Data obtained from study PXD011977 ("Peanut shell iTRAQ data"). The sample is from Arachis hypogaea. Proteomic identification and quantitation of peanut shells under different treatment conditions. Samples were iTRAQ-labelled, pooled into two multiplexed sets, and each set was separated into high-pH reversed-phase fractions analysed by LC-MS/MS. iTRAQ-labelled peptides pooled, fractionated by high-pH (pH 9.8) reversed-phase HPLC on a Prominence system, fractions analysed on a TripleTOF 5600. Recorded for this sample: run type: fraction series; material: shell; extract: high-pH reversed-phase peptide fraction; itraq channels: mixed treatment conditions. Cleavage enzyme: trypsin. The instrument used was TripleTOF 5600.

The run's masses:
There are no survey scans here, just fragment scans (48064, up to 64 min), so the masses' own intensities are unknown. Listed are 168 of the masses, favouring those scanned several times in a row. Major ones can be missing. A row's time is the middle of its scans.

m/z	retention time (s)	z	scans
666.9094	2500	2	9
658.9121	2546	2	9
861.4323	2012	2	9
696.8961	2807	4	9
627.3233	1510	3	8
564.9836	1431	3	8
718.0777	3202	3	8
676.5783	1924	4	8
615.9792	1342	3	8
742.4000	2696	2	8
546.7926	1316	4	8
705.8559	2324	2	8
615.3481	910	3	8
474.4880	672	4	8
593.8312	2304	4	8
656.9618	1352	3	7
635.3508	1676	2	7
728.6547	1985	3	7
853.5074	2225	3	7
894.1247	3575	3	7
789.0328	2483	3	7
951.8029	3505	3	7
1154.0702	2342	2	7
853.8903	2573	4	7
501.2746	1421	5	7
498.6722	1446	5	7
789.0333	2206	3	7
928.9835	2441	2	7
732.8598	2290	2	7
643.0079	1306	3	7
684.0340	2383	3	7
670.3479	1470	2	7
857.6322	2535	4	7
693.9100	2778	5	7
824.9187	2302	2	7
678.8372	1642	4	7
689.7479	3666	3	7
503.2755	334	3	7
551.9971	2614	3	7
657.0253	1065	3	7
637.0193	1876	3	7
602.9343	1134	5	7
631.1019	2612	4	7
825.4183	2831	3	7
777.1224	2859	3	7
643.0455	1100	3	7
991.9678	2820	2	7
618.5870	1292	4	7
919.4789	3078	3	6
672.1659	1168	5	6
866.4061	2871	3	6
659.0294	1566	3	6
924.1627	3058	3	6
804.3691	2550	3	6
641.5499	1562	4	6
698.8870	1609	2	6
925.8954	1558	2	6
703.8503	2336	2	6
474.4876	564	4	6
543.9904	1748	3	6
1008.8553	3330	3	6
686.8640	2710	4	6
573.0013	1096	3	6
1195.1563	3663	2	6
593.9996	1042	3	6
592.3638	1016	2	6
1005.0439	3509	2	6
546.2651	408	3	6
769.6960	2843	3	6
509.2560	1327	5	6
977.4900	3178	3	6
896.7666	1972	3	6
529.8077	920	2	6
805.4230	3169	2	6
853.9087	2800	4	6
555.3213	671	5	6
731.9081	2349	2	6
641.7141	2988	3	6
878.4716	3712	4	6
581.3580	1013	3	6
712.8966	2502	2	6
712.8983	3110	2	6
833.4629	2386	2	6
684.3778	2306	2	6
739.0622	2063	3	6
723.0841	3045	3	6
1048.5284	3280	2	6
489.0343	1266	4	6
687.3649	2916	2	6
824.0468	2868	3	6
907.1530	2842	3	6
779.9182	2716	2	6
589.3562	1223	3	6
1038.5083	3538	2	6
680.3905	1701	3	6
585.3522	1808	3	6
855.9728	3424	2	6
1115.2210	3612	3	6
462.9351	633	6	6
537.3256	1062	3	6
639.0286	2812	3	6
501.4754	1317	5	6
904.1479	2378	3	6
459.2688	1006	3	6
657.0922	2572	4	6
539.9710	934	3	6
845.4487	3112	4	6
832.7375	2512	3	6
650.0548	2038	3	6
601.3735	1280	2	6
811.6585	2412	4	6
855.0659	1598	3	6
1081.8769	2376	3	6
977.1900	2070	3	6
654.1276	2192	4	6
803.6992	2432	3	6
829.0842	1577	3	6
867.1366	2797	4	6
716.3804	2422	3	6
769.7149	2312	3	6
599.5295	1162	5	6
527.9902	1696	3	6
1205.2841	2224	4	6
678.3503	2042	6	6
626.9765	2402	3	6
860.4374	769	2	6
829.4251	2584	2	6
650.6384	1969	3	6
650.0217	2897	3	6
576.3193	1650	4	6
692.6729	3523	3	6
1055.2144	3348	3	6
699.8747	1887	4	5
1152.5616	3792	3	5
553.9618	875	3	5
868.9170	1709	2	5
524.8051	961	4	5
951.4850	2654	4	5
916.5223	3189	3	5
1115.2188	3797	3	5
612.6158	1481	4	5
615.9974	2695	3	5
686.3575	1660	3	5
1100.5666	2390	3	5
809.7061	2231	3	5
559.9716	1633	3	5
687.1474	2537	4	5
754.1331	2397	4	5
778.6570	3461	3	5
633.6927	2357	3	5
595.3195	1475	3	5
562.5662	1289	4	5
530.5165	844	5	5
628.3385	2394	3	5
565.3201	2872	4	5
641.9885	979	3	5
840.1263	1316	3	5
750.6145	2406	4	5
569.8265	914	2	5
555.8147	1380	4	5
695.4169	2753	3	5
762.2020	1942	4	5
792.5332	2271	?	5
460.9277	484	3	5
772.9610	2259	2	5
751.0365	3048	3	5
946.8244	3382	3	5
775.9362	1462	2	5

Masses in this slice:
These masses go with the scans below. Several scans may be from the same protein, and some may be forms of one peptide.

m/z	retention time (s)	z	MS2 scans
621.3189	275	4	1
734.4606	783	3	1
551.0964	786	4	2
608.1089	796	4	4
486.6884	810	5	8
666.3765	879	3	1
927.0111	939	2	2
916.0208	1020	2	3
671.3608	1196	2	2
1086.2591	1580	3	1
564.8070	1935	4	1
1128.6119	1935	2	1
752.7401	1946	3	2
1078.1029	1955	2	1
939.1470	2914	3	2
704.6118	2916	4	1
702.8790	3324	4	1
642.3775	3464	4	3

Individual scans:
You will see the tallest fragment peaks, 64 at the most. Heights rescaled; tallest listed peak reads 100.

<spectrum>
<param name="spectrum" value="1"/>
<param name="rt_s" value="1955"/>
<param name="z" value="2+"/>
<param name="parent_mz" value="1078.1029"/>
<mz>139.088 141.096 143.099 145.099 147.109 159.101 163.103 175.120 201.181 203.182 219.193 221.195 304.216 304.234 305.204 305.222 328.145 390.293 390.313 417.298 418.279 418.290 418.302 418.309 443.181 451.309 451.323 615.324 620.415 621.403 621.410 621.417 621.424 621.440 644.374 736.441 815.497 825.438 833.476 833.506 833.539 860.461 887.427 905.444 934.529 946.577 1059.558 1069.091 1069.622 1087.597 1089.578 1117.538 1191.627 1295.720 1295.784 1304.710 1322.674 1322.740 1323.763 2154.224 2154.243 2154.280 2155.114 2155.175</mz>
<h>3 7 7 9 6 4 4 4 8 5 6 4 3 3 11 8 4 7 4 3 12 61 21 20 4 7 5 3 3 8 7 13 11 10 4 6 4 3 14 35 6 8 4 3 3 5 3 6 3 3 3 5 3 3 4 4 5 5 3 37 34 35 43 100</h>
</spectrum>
Candidate sequences:
- [iTRAQ8plex]-IPETDFTTLPN[Deamidated]GLK[iTRAQ8plex] | 0.99
Protein: peptidylprolyl isomerase (Ahy_A02g005561, A0A445E752)
Peaks accounted for: y1 +K[iTRAQ8plex] (451.323); y3 +GL (621.424); y4 +N[Deamidated] (736.441); y5 +P (833.506); y6 +L (946.577); b1 +[iTRAQ8plex]-I (418.302); b5 (860.461); b9 (1322.740); b8-18 (1191.627); b9-18 (1304.710); precursor-18^2+ (1069.091)

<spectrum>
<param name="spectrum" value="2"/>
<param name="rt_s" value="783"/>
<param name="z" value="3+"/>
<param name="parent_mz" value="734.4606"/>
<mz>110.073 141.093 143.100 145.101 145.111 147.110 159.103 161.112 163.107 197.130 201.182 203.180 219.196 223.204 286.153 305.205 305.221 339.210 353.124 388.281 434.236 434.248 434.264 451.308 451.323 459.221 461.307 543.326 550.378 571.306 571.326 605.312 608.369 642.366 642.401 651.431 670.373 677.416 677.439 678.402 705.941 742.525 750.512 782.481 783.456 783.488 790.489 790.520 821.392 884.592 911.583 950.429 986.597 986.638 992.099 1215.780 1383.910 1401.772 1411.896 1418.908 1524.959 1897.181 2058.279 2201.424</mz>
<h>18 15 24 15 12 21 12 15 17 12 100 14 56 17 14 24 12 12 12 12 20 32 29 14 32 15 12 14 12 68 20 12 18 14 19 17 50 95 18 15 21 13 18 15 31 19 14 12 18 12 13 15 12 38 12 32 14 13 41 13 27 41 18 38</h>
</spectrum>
Candidate sequences:
- [iTRAQ8plex]-EHVIK[iTRAQ8plex]PVIPEK[iTRAQ8plex] | 0.99
Protein: S-adenosylmethionine synthase (Ahy_B06g080772, A0A444YIX8)
Peaks accounted for: y1 +K[iTRAQ8plex] (451.323); y3 +PE (677.416); y3^2+ (339.210); y4 +I (790.489); y6 +PV (986.638); y7 +K[iTRAQ8plex] (1418.908); b1 +[iTRAQ8plex]-E (434.248); b2 +H (571.306); b3 +V (670.373); b4 +I (783.456); b5 +K[iTRAQ8plex] (1215.780); b7 +PV (1411.896); b8 +I (1524.959); a2 (543.326); immonium H (110.073)
Likely interfering peptide: [iTRAQ8plex]-GENESEEEGAIVTVK[iTRAQ8plex] (3+), giving y2 (550.378); b3 (605.312); y3 (651.431); b5 (821.392); b6 (950.429)

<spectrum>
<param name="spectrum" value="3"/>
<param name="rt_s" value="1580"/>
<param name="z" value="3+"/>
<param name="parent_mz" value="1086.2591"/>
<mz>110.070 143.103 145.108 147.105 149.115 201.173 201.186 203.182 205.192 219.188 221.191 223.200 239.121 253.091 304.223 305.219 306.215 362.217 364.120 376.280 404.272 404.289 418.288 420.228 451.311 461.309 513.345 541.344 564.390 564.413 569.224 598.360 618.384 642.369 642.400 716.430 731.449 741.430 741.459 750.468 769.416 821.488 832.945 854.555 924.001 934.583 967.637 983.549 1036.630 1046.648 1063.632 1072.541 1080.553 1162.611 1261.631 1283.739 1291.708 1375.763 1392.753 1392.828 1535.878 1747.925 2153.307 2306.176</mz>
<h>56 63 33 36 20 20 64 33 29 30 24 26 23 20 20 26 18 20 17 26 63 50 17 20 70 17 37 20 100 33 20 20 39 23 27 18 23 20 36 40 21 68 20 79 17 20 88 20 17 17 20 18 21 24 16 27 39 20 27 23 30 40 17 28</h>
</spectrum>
Candidate sequences:
- [iTRAQ8plex]-VHTVLISTQHDETVTNDQIAADLK[iTRAQ8plex] | 0.99
Protein: S-adenosylmethionine synthase (Ahy_B06g080772, A0A444YIX8)
Peaks accounted for: y1 +K[iTRAQ8plex] (451.311); y2 +L (564.413); y4 +AD (750.468); y5 +A (821.488); y6 +I (934.583); y9 +NDQ (1291.708); y10 +T (1392.753); b2 +[iTRAQ8plex]-VH (541.344); b3 +T (642.400); b4 +V (741.459); b5 +L (854.555); b6 +I (967.637); b9 +STQ (1283.739); b11 +HD (1535.878); b12^2+ +E (832.945); b15^2+ +TVT (983.549); y10-17 (1375.763); b7-18 (1036.630); b13-18 (1747.925); b14-18^2+ (924.001); b18-17 (2306.176); a1 (376.280); a2 (513.345); immonium H (110.070)

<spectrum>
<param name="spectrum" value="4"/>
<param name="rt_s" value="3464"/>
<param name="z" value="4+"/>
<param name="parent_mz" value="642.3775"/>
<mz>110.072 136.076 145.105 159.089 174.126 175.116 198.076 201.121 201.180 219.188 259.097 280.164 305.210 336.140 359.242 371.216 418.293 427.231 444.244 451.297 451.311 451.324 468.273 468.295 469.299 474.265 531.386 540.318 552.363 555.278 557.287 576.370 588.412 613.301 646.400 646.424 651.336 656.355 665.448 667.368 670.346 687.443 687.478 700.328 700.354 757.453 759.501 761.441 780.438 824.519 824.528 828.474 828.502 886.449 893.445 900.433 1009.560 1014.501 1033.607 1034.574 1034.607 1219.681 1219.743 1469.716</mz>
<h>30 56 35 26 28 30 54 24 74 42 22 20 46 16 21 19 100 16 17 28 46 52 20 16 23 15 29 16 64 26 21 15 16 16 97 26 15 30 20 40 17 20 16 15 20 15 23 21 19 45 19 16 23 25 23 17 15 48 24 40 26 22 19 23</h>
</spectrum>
Candidate sequences:
- [iTRAQ8plex]-LIDISMGVITPLSEQLTK[iTRAQ8plex] | 0.99
Protein: 4-hydroxy-3-methylbut-2-en-1-yl diphosphate synthase (ferredoxin), chloroplastic (Ahy_A08g039301, A0A445BVW2)
Peaks accounted for: y1 +K[iTRAQ8plex] (451.324); y2 +T (552.363); y3 +L (665.448); y8 (1219.743); b1 +[iTRAQ8plex]-L (418.293); b2 +I (531.386); b3 +D (646.400); b4 +I (759.501); b7 +SMG (1034.574); y16-18^2+ (1009.560); b5-18 (828.502); int. PLSEQ (555.278); cleaved tag (305.210)

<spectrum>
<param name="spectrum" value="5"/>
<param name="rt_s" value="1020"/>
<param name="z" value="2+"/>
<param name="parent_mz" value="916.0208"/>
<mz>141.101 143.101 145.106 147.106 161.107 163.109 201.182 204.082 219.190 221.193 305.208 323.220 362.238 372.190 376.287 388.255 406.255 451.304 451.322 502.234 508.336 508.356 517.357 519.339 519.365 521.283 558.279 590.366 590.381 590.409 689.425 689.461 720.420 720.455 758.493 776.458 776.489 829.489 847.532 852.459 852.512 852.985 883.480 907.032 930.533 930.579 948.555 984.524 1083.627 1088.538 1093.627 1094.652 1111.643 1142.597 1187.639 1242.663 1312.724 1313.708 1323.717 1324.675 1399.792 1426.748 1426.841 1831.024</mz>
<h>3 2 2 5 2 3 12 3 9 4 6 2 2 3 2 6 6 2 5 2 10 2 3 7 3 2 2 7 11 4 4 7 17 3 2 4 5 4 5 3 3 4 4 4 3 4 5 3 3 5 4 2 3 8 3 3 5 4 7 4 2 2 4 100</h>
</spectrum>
Candidate sequences:
- [iTRAQ8plex]-TLAVSATYPDGK[iTRAQ8plex] | 0.99
Protein: Lectin (Ahy_B09g098987, A0A444XSL0)
Peaks accounted for: y1 +K[iTRAQ8plex] (451.322); y2 +G (508.336); y4 +PD (720.420); y5 +Y (883.480); y6 +T (984.524); y8 +SA (1142.597); y10 +AV (1312.724); b1 +[iTRAQ8plex]-T (406.255); b2 +L (519.339); b3 +A (590.381); b4 +V (689.461); b5 +S (776.489); b6 +A (847.532); b7 +T (948.555); b8 +Y (1111.643); b10 +PD (1323.717); b8-18 (1093.627); precursor-18^2+ (907.032)

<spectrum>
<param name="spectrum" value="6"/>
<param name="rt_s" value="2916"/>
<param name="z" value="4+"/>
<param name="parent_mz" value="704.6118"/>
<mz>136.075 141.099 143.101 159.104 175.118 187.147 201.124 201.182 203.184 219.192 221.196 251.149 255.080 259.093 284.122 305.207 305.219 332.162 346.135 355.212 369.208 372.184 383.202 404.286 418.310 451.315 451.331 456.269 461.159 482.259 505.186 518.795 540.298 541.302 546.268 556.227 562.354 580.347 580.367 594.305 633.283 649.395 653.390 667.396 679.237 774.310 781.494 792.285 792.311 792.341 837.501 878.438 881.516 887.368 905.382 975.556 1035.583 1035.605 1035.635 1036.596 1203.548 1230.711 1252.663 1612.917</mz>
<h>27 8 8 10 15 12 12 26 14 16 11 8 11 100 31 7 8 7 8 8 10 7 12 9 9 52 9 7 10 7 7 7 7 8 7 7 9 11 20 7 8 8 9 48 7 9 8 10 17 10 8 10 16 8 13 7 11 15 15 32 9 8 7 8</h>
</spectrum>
Candidate sequences:
- ISMSEEDLLNAPGEVYSVTLSEK[iTRAQ8plex] | 0.90
Protein: Plastocyanin (Ahy_B07g088157, A0A444YDW8)
Peaks accounted for: y1 +K[iTRAQ8plex] (451.315); y2 +E (580.367); y3 +S (667.396); y5 +TL (881.516); y8 +YSV (1230.711); b2 +IS (201.124); b3 +M (332.162); b7 (792.311); b8 +L (905.382); b11 +LNA (1203.548); y2-18 (562.354); b7-18 (774.310); b8-18 (887.368); int. PGE (284.122); int. PGEVYS (633.283); immonium Y (136.075)

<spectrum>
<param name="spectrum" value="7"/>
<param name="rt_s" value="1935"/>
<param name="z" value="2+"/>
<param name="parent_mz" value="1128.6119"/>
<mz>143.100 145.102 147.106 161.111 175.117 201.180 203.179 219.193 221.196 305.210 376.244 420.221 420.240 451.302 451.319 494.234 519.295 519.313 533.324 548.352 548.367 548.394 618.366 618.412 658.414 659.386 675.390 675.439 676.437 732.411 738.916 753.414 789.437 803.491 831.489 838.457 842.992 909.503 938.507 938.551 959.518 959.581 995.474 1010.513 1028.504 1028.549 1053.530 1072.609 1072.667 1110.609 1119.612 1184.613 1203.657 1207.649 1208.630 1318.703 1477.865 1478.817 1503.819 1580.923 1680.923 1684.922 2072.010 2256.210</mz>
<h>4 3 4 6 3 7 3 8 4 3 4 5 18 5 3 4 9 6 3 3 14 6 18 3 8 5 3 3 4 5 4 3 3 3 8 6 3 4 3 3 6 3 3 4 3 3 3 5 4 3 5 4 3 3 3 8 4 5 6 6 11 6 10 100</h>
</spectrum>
Candidate sequences:
- [iTRAQ8plex]-DVVGGVQIMDFDQPK[iTRAQ8plex] | 0.99
Protein: Uncharacterized protein (Ahy_B03g066699, A0A445A4Y2)
Peaks accounted for: y1 +K[iTRAQ8plex] (451.319); y2 +P (548.367); y3 +Q (676.437); y5 +FD (938.507); y7 +MD (1184.613); b1 +[iTRAQ8plex]-D (420.240); b2 +V (519.313); b3 +V (618.366); b4 +G (675.390); b5 +G (732.411); b6 +V (831.489); b9 +QIM (1203.657); b10 +D (1318.703); a6 (803.491); precursor-18^2+ (1119.612); precursor (2256.210)

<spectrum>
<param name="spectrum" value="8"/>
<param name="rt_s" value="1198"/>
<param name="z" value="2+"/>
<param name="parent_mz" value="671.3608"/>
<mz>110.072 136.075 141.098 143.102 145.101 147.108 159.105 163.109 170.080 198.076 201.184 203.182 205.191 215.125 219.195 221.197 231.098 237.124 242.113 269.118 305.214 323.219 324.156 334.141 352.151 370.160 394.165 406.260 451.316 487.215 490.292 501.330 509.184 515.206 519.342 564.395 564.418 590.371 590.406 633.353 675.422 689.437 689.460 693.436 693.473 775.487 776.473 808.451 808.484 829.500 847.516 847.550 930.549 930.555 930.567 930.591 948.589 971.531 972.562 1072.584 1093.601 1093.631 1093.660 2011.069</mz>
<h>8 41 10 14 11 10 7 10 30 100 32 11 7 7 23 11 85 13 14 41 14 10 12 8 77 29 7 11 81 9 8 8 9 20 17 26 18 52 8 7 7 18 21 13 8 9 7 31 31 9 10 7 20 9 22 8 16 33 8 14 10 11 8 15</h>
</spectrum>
Against scan 5, this peptide measures about 489.32 Da lighter. Recurring here: scan 5's b1, b2, b3, b4, b5 and b6. Moved by the same mass: that scan's y4 to 231.098 (y2 here), y5 to 394.165 (y3 here).
Candidate sequences:
- [iTRAQ8plex]-TLAVSATYPD | 0.99
Protein: Lectin (Ahy_B09g098987, A0A444XSL0)
Peaks accounted for: y2 +PD (231.098); y3 +Y (394.165); b1 +[iTRAQ8plex]-T (406.260); b2 +L (519.342); b3 +A (590.371); b4 +V (689.460); b5 +S (776.473); b6 +A (847.516); b2-18 (501.330); b6-18 (829.500); b7-18 (930.555); b8-18 (1093.631); immonium Y (136.075); cleaved tag (305.214)

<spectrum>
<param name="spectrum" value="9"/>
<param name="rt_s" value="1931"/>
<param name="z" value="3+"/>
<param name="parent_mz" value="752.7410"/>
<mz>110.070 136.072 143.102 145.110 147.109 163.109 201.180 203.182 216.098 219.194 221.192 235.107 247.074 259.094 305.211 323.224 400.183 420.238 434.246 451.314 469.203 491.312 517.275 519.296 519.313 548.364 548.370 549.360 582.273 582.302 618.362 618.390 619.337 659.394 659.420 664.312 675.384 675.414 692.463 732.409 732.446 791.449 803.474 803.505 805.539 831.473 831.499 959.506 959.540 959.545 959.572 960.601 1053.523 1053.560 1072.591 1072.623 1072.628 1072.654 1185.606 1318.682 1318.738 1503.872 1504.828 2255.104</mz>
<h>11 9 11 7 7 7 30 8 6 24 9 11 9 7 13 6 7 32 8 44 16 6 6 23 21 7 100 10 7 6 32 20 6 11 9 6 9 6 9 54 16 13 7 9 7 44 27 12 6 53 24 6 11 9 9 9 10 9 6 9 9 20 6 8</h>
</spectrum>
The same neutral mass as scan 7, in a different charge state and at about the same time. The peaks in common include that scan's b1, b2, b5, b6, b10, y1 and y2.
Candidate sequences:
- [iTRAQ8plex]-DVVGGVQIMDFDQPK[iTRAQ8plex] | 0.99
Protein: Uncharacterized protein (Ahy_B03g066699, A0A445A4Y2)
Peaks accounted for: y1 +K[iTRAQ8plex] (451.314); y2 +P (548.370); y4 +DQ (791.449); y6 +DF (1053.560); b1 +[iTRAQ8plex]-D (420.238); b2 +V (519.313); b5 +VGG (732.409); b6 +V (831.499); b7 +Q (959.545); b8 +I (1072.628); b10 +MD (1318.682); y3-17 (659.394); a2 (491.312); int. MD (247.074); cleaved tag (305.211)

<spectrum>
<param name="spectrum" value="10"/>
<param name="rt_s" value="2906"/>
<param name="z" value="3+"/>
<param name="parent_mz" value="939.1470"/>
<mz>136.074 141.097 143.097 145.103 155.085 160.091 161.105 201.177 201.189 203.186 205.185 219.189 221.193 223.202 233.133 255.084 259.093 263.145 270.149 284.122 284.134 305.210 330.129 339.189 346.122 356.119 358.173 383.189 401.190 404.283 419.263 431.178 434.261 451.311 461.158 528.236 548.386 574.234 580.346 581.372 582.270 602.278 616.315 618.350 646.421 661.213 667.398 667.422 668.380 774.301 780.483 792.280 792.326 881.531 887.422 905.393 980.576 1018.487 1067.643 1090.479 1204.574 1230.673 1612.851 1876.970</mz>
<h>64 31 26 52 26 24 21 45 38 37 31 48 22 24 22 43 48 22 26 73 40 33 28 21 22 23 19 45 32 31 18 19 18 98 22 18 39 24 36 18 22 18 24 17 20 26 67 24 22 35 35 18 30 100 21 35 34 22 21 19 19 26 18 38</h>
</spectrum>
The same neutral mass as scan 6, in a different charge state and at about the same time. Recurring here: scan 6's b8, y1, y3 and y5.
Candidate sequences:
- ISMSEEDLLNAPGEVYSVTLSEK[iTRAQ8plex] | 0.90
Protein: Plastocyanin (Ahy_B07g088157, A0A444YDW8)
Peaks accounted for: y1 +K[iTRAQ8plex] (451.311); y3 +SE (667.398); y4 +L (780.483); y5 +T (881.531); y6 +V (980.576); y7 +S (1067.643); y8 +Y (1230.673); y12 (1612.851); b8 (905.393); b9 +L (1018.487); b4-18 (401.190); b7-18 (774.301); immonium Y (136.074)

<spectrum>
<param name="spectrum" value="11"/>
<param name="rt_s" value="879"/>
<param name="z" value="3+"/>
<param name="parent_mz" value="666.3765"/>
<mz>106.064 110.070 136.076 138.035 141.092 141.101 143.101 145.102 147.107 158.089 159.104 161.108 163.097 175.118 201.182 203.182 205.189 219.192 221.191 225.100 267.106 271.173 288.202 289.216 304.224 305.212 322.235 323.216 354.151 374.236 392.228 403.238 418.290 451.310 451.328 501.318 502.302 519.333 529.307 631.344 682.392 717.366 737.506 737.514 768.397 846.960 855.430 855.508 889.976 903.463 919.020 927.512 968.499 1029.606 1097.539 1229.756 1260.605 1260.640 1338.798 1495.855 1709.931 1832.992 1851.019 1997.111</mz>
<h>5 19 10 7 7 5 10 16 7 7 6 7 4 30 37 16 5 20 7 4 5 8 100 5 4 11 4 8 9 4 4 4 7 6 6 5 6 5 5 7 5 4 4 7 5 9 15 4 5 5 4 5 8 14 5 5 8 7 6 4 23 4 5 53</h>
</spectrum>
Candidate sequences:
- [iTRAQ8plex]-K[iTRAQ8plex]YELSHEVDLR | 0.99
Protein: Lectin (Ahy_B09g098987, A0A444XSL0)
Peaks accounted for: y1 +R (175.118); y2 +L (288.202); y4 +VD (502.302); y5 +E (631.344); y6 +H (768.397); y7 +S (855.430); y8 +L (968.499); y9 +E (1097.539); y10 +Y (1260.605); b1 +[iTRAQ8plex]-K[iTRAQ8plex] (737.514); b3 +YE (1029.606); b5 +LS (1229.756); b7 +HE (1495.855); b9 +VD (1709.931); y2-17 (271.173); b9-17^2+ (846.960); precursor (1997.111); int. HE (267.106); immonium H (110.070); immonium Y (136.076); cleaved tag (305.212)

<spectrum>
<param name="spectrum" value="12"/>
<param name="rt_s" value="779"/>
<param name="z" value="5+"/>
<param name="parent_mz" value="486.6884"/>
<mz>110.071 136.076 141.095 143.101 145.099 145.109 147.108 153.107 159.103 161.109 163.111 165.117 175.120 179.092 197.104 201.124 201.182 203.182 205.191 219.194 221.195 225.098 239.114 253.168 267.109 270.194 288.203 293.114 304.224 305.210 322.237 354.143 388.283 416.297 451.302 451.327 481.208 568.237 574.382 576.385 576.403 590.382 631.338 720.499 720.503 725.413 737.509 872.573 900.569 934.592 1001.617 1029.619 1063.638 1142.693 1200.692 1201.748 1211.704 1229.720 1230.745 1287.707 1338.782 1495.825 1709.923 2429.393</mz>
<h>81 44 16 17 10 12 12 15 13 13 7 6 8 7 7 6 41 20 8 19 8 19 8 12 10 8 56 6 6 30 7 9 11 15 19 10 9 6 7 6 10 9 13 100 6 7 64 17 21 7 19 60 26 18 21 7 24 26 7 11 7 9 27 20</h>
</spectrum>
Against scan 11, this peptide measures about 432.30 Da heavier. Shared peaks include that scan's b1, b3, b7 and b9. Shifted by that mass: scan 11's y2 to 720.503 (y3 here), y4 to 934.592 (y5 here), y5 to 1063.638 (y6 here), y6 to 1200.692 (y7 here), y7 to 1287.707 (y8 here).
Candidate sequences:
- [iTRAQ8plex]-K[iTRAQ8plex]YELSHEVDLRK[iTRAQ8plex] | 0.99
Protein: Lectin (Ahy_B09g098987, A0A444XSL0)
Peaks accounted for: y3 +LRK[iTRAQ8plex] (720.503); y5 +VD (934.592); y6 +E (1063.638); y7 +H (1200.692); y8 +S (1287.707); b1 +[iTRAQ8plex]-K[iTRAQ8plex] (737.509); b2 +Y (900.569); b3 +E (1029.619); b4 +L (1142.693); b5 +S (1229.720); b7 +HE (1495.825); b9 +VD (1709.923); y2-17 (590.382); b5-18 (1211.704); a2 (872.573); a3 (1001.617); int. SH-28 (197.104); int. LS (201.124); int. SH (225.098); int. HE-28 (239.114); int. HE (267.109); int. YE (293.114); immonium H (110.071); immonium Y (136.076); cleaved tag (305.210)

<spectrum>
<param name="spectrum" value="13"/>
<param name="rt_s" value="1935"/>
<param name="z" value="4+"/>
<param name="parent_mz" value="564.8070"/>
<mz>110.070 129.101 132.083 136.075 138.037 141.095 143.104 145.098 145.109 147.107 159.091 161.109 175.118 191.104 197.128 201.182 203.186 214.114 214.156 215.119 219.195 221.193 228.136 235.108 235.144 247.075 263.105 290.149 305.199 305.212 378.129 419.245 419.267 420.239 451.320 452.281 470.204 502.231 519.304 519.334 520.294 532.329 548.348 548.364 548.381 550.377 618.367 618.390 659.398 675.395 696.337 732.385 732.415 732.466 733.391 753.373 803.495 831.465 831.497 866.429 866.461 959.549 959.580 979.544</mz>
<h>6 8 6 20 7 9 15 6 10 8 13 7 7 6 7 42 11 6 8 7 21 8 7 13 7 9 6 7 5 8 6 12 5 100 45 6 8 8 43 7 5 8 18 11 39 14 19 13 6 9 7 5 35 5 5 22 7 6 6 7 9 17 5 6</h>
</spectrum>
The same neutral mass as scan 9, in a different charge state and at about the same time. The peaks in common include that scan's b1, b2, b5, b6, b7, y1 and y2.
Candidate sequences:
- [iTRAQ8plex]-DVVGGVQIMDFDQPK[iTRAQ8plex] | 0.99
Protein: Uncharacterized protein (Ahy_B03g066699, A0A445A4Y2)
Peaks accounted for: y1 +K[iTRAQ8plex] (451.320); y2 +P (548.364); b1 +[iTRAQ8plex]-D (420.239); b2 +V (519.304); b3 +V (618.367); b4 +G (675.395); b5 +G (732.415); b6 +V (831.497); b7 +Q (959.549); y3-17 (659.398); a6 (803.495); int. DFD (378.129); cleaved tag (305.212)

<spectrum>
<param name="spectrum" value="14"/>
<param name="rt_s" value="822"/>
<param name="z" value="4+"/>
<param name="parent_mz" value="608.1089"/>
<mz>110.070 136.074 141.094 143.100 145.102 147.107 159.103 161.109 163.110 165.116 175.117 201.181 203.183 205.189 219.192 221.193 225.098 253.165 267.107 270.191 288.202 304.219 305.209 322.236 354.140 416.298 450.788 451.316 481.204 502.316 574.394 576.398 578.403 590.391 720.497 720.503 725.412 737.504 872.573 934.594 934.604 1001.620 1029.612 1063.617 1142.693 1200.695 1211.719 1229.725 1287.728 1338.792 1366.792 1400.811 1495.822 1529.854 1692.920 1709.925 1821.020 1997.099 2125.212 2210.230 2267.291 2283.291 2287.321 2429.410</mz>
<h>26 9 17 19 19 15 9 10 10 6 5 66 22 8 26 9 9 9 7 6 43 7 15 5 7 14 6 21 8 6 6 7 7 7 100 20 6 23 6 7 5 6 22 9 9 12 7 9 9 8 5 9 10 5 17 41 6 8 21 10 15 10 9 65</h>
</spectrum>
The same neutral mass as scan 12, in a different charge state. The peaks in common include scan 12's b4, b5, b7, b9, y3, y5, y7 and y8.
Candidate sequences:
- [iTRAQ8plex]-K[iTRAQ8plex]YELSHEVDLRK[iTRAQ8plex] | 0.99
Protein: Lectin (Ahy_B09g098987, A0A444XSL0)
Peaks accounted for: y1 +K[iTRAQ8plex] (451.316); y3 +LR (720.503); y5 +VD (934.594); y7 +HE (1200.695); y8 +S (1287.728); y9 +L (1400.811); y10 +E (1529.854); y11 +Y (1692.920); b1 +[iTRAQ8plex]-K[iTRAQ8plex] (737.504); b2^2+ +Y (450.788); b3 +E (1029.612); b4 +L (1142.693); b5 +S (1229.725); b6 +H (1366.792); b7 +E (1495.822); b9 +VD (1709.925); y2-17 (590.391); b5-18 (1211.719); a2 (872.573); a3 (1001.620); a6 (1338.792); precursor (2429.410); int. SHE (354.140); int. HEVD (481.204); immonium H (110.070); immonium Y (136.074); cleaved tag (305.209)

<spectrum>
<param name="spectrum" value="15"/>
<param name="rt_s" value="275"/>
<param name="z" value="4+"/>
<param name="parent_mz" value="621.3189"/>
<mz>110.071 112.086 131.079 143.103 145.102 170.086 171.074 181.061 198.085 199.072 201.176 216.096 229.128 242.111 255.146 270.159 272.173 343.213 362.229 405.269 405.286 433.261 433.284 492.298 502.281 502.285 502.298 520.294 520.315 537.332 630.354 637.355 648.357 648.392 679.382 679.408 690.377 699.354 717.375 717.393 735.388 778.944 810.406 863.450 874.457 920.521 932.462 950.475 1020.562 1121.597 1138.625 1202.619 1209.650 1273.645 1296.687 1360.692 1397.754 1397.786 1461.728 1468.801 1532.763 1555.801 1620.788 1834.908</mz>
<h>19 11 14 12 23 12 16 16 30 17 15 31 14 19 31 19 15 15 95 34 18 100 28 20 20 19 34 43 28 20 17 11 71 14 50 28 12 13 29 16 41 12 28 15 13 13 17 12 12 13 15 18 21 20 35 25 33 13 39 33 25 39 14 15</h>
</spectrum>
Candidate sequences:
- [iTRAQ8plex]-GASQSQSATSATTTRPGVM[Oxidation]APR | 0.95
Protein: MLO-like protein (MLO, A0A444Y7V0)
Peaks accounted for: y2 +PR (272.173); y3 +A (343.213); y11 (1202.619); y12 +A (1273.645); y13 +S (1360.692); y14 +T (1461.728); y15 +A (1532.763); y16^2+ +S (810.406); y17^2+ +Q (874.457); y18 +S (1834.908); b1 +[iTRAQ8plex]-G (362.229); b2 +A (433.261); b3 +S (520.294); b4 +Q (648.357); b5 +S (735.388); b6 +Q (863.450); b7 +S (950.475); y2-17 (255.146); y7-64 (679.382); y11-64 (1138.625); y13-64 (1296.687); y16-64 (1555.801); b3-18 (502.298); b4-18 (630.354); b5-18 (717.375); b7-18 (932.462); a2 (405.269); a3 (492.298); int. SQ-18 (198.085); int. SQ (216.096); immonium R-17 (112.086)

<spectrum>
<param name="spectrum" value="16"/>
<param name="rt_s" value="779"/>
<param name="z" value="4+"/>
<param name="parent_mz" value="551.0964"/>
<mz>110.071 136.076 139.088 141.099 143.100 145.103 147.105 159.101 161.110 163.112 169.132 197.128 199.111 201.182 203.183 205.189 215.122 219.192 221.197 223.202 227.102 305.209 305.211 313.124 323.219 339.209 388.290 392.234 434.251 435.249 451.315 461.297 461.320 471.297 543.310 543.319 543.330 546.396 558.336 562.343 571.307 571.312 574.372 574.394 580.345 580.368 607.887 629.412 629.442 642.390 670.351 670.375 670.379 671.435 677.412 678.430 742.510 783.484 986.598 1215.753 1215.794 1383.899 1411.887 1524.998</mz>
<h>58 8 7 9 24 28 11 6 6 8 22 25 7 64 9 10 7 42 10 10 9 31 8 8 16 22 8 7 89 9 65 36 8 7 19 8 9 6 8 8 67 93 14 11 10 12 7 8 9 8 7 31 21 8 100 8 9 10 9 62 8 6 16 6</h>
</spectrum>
The same neutral mass as scan 2, at another charge and at about the same time. Recurring here: that scan's b1, b2, b3, b5, b7, y1, y3 and y3^2+.
Candidate sequences:
- [iTRAQ8plex]-EHVIK[iTRAQ8plex]PVIPEK[iTRAQ8plex] | 0.99
Protein: S-adenosylmethionine synthase (Ahy_B06g080772, A0A444YIX8)
Peaks accounted for: y1 +K[iTRAQ8plex] (451.315); y2 +E (580.368); y3 +P (677.412); y3^2+ (339.209); b1 +[iTRAQ8plex]-E (434.251); b2 +H (571.312); b3 +V (670.379); b4^2+ +I (392.234); b5 +K[iTRAQ8plex] (1215.753); b7 +PV (1411.887); b7^3+ (471.297); b8 +I (1524.998); y2-18 (562.343); a2 (543.319); a3 (642.390); int. PV-28 (169.132); int. PV (197.128); int. PE (227.102); int. VIK[iTRAQ8plex]P (742.510); immonium H (110.071); cleaved tag (305.211)

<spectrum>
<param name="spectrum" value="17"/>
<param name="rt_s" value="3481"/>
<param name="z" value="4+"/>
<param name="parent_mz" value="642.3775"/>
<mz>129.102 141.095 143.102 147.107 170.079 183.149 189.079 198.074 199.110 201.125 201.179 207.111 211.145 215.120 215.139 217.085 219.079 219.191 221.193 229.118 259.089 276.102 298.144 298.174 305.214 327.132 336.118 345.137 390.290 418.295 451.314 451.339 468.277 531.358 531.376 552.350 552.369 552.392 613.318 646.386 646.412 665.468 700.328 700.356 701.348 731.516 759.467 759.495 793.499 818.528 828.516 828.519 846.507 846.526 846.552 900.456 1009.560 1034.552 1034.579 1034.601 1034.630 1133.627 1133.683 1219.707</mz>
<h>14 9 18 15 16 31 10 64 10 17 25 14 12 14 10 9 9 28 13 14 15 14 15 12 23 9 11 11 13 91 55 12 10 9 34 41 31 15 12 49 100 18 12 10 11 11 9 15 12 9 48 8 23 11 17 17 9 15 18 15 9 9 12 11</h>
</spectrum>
Same precursor as scan 4 and at about the same time. Shared peaks include that scan's b1, b2, b3, b4, b7, y1 and y2.
Candidate sequences:
- [iTRAQ8plex]-LIDISMGVITPLSEQLTK[iTRAQ8plex] | 0.99
Protein: 4-hydroxy-3-methylbut-2-en-1-yl diphosphate synthase (ferredoxin), chloroplastic (Ahy_A08g039301, A0A445BVW2)
Peaks accounted for: y1 +K[iTRAQ8plex] (451.314); y2 +T (552.369); y4 +QL (793.499); y8 (1219.707); b1 +[iTRAQ8plex]-L (418.295); b2 +I (531.376); b3 +D (646.412); b4 +I (759.495); b5 +S (846.526); b7 +MG (1034.579); b8 +V (1133.627); y16-18^2+ (1009.560); b5-18 (828.516); a5 (818.528); int. SMG (276.102); int. PLS (298.174); int. SEQ (345.137); cleaved tag (305.214)

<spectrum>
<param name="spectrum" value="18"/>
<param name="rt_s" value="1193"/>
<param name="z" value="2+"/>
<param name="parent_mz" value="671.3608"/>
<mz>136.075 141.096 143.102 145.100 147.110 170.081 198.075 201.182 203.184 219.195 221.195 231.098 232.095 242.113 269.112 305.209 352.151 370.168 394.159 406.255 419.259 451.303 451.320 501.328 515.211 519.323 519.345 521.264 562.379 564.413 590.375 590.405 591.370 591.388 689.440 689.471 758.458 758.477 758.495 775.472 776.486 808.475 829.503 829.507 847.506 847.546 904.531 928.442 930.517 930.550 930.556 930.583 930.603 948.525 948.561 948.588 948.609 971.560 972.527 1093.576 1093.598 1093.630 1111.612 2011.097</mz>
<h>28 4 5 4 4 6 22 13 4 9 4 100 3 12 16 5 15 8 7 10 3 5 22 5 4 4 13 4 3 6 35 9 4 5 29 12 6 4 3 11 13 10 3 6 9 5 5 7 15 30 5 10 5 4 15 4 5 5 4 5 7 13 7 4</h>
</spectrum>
Same precursor as scan 8 and at about the same time. Recurring here: that scan's b1, b2, b3, b5, b6, y2 and y3.
Candidate sequences:
- [iTRAQ8plex]-TLAVSATYPD | 0.99
Protein: Lectin (Ahy_B09g098987, A0A444XSL0)
Peaks accounted for: y2 +PD (231.098); y3 +Y (394.159); b1 +[iTRAQ8plex]-T (406.255); b2 +L (519.345); b3 +A (590.375); b4 +V (689.440); b5 +S (776.486); b6 +A (847.506); b7 +T (948.561); b8 +Y (1111.612); b2-18 (501.328); b5-18 (758.477); b6-18 (829.507); b7-18 (930.556); b8-18 (1093.630); a3 (562.379); immonium Y (136.075); cleaved tag (305.209)

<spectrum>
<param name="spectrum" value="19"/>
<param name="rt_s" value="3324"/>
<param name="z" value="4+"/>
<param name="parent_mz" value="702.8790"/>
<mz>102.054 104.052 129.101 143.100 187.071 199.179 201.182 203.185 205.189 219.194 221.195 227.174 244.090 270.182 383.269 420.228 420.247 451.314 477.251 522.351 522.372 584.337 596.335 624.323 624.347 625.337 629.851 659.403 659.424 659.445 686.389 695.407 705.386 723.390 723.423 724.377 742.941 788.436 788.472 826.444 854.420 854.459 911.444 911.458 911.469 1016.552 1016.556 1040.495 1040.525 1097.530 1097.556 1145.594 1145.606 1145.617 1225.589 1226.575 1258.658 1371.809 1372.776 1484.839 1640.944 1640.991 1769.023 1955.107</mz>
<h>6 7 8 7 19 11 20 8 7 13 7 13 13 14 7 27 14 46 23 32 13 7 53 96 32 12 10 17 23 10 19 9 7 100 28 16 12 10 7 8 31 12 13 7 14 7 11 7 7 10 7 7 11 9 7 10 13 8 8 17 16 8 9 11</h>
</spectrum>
Candidate sequences:
- [iTRAQ8plex]-DGFVMGEGAGVLLLEDLEHAK[iTRAQ8plex] | 0.99
Protein: beta-ketoacyl-[acyl-carrier-protein] synthase I (Ahy_A01g001737, A0A445EPL9)
Peaks accounted for: y1 +K[iTRAQ8plex] (451.314); y2 +A (522.351); y3 +H (659.424); y4 +E (788.472); y6 +DL (1016.556); y7 +E (1145.606); y8^2+ +L (629.851); y8^3+ (420.228); y9^2+ +L (686.389); y10 +L (1484.839); y10^2+ (742.941); y12 +GV (1640.944); y14 +GA (1769.023); y16 +GE (1955.107); b1 +[iTRAQ8plex]-D (420.247); b3 +GF (624.323); b4 +V (723.390); b6 +MG (911.458); b7 +E (1040.495); b8 +G (1097.530); b10 +AG (1225.589); b4-18 (705.386); a3 (596.335); int. GE (187.071); int. LL-28 (199.179); int. LL (227.174); int. GEG (244.090); int. GVL (270.182); immonium E (102.054); immonium M (104.052)

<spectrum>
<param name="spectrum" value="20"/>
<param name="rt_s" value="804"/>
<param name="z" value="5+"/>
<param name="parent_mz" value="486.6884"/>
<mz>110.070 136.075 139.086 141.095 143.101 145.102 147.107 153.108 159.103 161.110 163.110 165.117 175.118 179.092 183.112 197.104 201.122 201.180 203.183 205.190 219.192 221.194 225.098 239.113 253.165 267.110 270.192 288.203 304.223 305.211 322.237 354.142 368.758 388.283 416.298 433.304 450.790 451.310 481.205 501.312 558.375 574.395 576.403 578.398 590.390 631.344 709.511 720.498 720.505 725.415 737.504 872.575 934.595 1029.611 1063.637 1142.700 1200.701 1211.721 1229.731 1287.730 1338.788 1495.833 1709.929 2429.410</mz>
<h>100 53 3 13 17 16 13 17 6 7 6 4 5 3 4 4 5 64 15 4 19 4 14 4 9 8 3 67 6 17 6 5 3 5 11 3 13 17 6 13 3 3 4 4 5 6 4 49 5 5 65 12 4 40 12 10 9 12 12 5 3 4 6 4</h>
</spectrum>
The same precursor as scan 12 and at about the same time. The peaks in common include that scan's b5, b7, b9, y3, y5, y6, y7 and y8.
Candidate sequences:
- [iTRAQ8plex]-K[iTRAQ8plex]YELSHEVDLRK[iTRAQ8plex] | 0.99
Protein: Lectin (Ahy_B09g098987, A0A444XSL0)
Peaks accounted for: y3 +LRK[iTRAQ8plex] (720.505); y5 +VD (934.595); y6 +E (1063.637); y7 +H (1200.701); y8 +S (1287.730); b1 +[iTRAQ8plex]-K[iTRAQ8plex] (737.504); b2^2+ +Y (450.790); b3 +E (1029.611); b4 +L (1142.700); b5 +S (1229.731); b7 +HE (1495.833); b9 +VD (1709.929); y1-18 (433.304); y2-17 (590.390); b5-18 (1211.721); a1 (709.511); a2 (872.575); precursor (2429.410); int. LS-18 (183.112); int. SH-28 (197.104); int. LS (201.122); int. SH (225.098); int. HE-28 (239.113); int. HE (267.110); int. LR (270.192); int. SHE (354.142); int. HEVD (481.205); immonium H (110.070); immonium Y (136.075); cleaved tag (305.211)

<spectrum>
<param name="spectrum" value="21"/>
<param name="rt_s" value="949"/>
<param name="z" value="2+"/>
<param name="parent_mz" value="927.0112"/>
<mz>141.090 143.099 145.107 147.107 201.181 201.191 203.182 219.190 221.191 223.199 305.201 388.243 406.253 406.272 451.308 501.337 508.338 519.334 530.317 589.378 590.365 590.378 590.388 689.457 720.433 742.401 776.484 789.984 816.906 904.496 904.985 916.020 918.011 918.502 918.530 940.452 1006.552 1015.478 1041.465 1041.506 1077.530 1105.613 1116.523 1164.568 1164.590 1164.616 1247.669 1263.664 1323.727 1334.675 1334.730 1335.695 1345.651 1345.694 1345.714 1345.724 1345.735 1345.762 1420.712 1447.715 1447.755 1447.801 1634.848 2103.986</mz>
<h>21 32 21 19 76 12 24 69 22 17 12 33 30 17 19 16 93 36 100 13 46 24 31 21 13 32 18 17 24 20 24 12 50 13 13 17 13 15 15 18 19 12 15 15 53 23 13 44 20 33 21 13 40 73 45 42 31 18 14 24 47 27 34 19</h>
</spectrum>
Compared with scan 5, the neutral mass is about 21.98 Da heavier. The peaks in common include that scan's b1, b2, b3, b4, b5 and y2. Shifted by that mass: that scan's b10 to 1345.694, y4 to 742.401, y8 to 1164.590.
Candidate sequences:
- [iTRAQ8plex]-TLAVSATYPDGK[iTRAQ8plex] plus a sodium ion in place of a proton (+21.982 Da), site not determined | 0.90
Protein: Lectin (Ahy_B09g098987, A0A444XSL0)
Peaks accounted for: y2 +GK[iTRAQ8plex] (508.338); y4 +PD[Cation:Na] (742.401); y7 +ATY (1077.530); y8 +S (1164.590); y9 +V (1263.664); y10 +A (1334.675); y11 +L (1447.755); b1 +[iTRAQ8plex]-T (406.253); b2 +L (519.334); b3 +A (590.378); b4 +V (689.457); b5 +S (776.484); b10 (1345.694); b2-18 (501.337); precursor-18^2+ (918.011); precursor-17^2+ (918.502)

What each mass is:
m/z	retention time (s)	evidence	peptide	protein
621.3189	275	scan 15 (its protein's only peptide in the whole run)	[iTRAQ8plex]-GASQSQSATSATTTRPGVM[Oxidation]APR	MLO (rests on one peptide)
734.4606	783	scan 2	[iTRAQ8plex]-EHVIK[iTRAQ8plex]PVIPEK[iTRAQ8plex]	S-adenosylmethionine synthase (A0A444YIX8)
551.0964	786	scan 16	[iTRAQ8plex]-EHVIK[iTRAQ8plex]PVIPEK[iTRAQ8plex]	S-adenosylmethionine synthase (A0A444YIX8)
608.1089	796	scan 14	[iTRAQ8plex]-K[iTRAQ8plex]YELSHEVDLRK[iTRAQ8plex]	Lectin (A0A444XSL0)
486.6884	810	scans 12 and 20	[iTRAQ8plex]-K[iTRAQ8plex]YELSHEVDLRK[iTRAQ8plex]	Lectin (A0A444XSL0)
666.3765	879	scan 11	[iTRAQ8plex]-K[iTRAQ8plex]YELSHEVDLR	Lectin (A0A444XSL0)
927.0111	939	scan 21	[iTRAQ8plex]-TLAVSATYPDGK[iTRAQ8plex] plus a sodium ion in place of a proton (+21.982 Da), site not determined	Lectin (A0A444XSL0)
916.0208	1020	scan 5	[iTRAQ8plex]-TLAVSATYPDGK[iTRAQ8plex]	Lectin (A0A444XSL0)
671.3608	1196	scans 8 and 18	[iTRAQ8plex]-TLAVSATYPD	Lectin (A0A444XSL0)
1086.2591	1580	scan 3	[iTRAQ8plex]-VHTVLISTQHDETVTNDQIAADLK[iTRAQ8plex]	S-adenosylmethionine synthase (A0A444YIX8)
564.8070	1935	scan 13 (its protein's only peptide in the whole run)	[iTRAQ8plex]-DVVGGVQIMDFDQPK[iTRAQ8plex]	Uncharacterized protein (A0A445A4Y2) (rests on one peptide)
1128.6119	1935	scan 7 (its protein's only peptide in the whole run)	[iTRAQ8plex]-DVVGGVQIMDFDQPK[iTRAQ8plex]	Uncharacterized protein (A0A445A4Y2) (rests on one peptide)
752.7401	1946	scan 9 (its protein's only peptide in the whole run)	[iTRAQ8plex]-DVVGGVQIMDFDQPK[iTRAQ8plex]	Uncharacterized protein (A0A445A4Y2) (rests on one peptide)
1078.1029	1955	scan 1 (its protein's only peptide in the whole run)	[iTRAQ8plex]-IPETDFTTLPN[Deamidated]GLK[iTRAQ8plex]	peptidylprolyl isomerase (A0A445E752) (rests on one peptide)
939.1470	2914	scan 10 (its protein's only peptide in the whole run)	ISMSEEDLLNAPGEVYSVTLSEK[iTRAQ8plex]	Plastocyanin (A0A444YDW8) (rests on one peptide)
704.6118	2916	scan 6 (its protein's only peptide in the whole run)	ISMSEEDLLNAPGEVYSVTLSEK[iTRAQ8plex]	Plastocyanin (A0A444YDW8) (rests on one peptide)
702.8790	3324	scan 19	[iTRAQ8plex]-DGFVMGEGAGVLLLEDLEHAK[iTRAQ8plex]	beta-ketoacyl-[acyl-carrier-protein] synthase I (A0A445EPL9)
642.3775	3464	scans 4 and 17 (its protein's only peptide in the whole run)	[iTRAQ8plex]-LIDISMGVITPLSEQLTK[iTRAQ8plex]	4-hydroxy-3-methylbut-2-en-1-yl diphosphate synthase (ferredoxin), chloroplastic (A0A445BVW2) (rests on one peptide)

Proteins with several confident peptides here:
- Scans 2, 3 and 16: 2 peptides of S-adenosylmethionine synthase (Ahy_B06g080772, A0A444YIX8). These scans cover residues 190-224 of its 394 residues.
- Scans 5, 8, 11, 12, 14, 18, 20 and 21: 4 peptides of Lectin (Ahy_B09g098987, A0A444XSL0). These scans cover residues 200-223 of its 274 residues.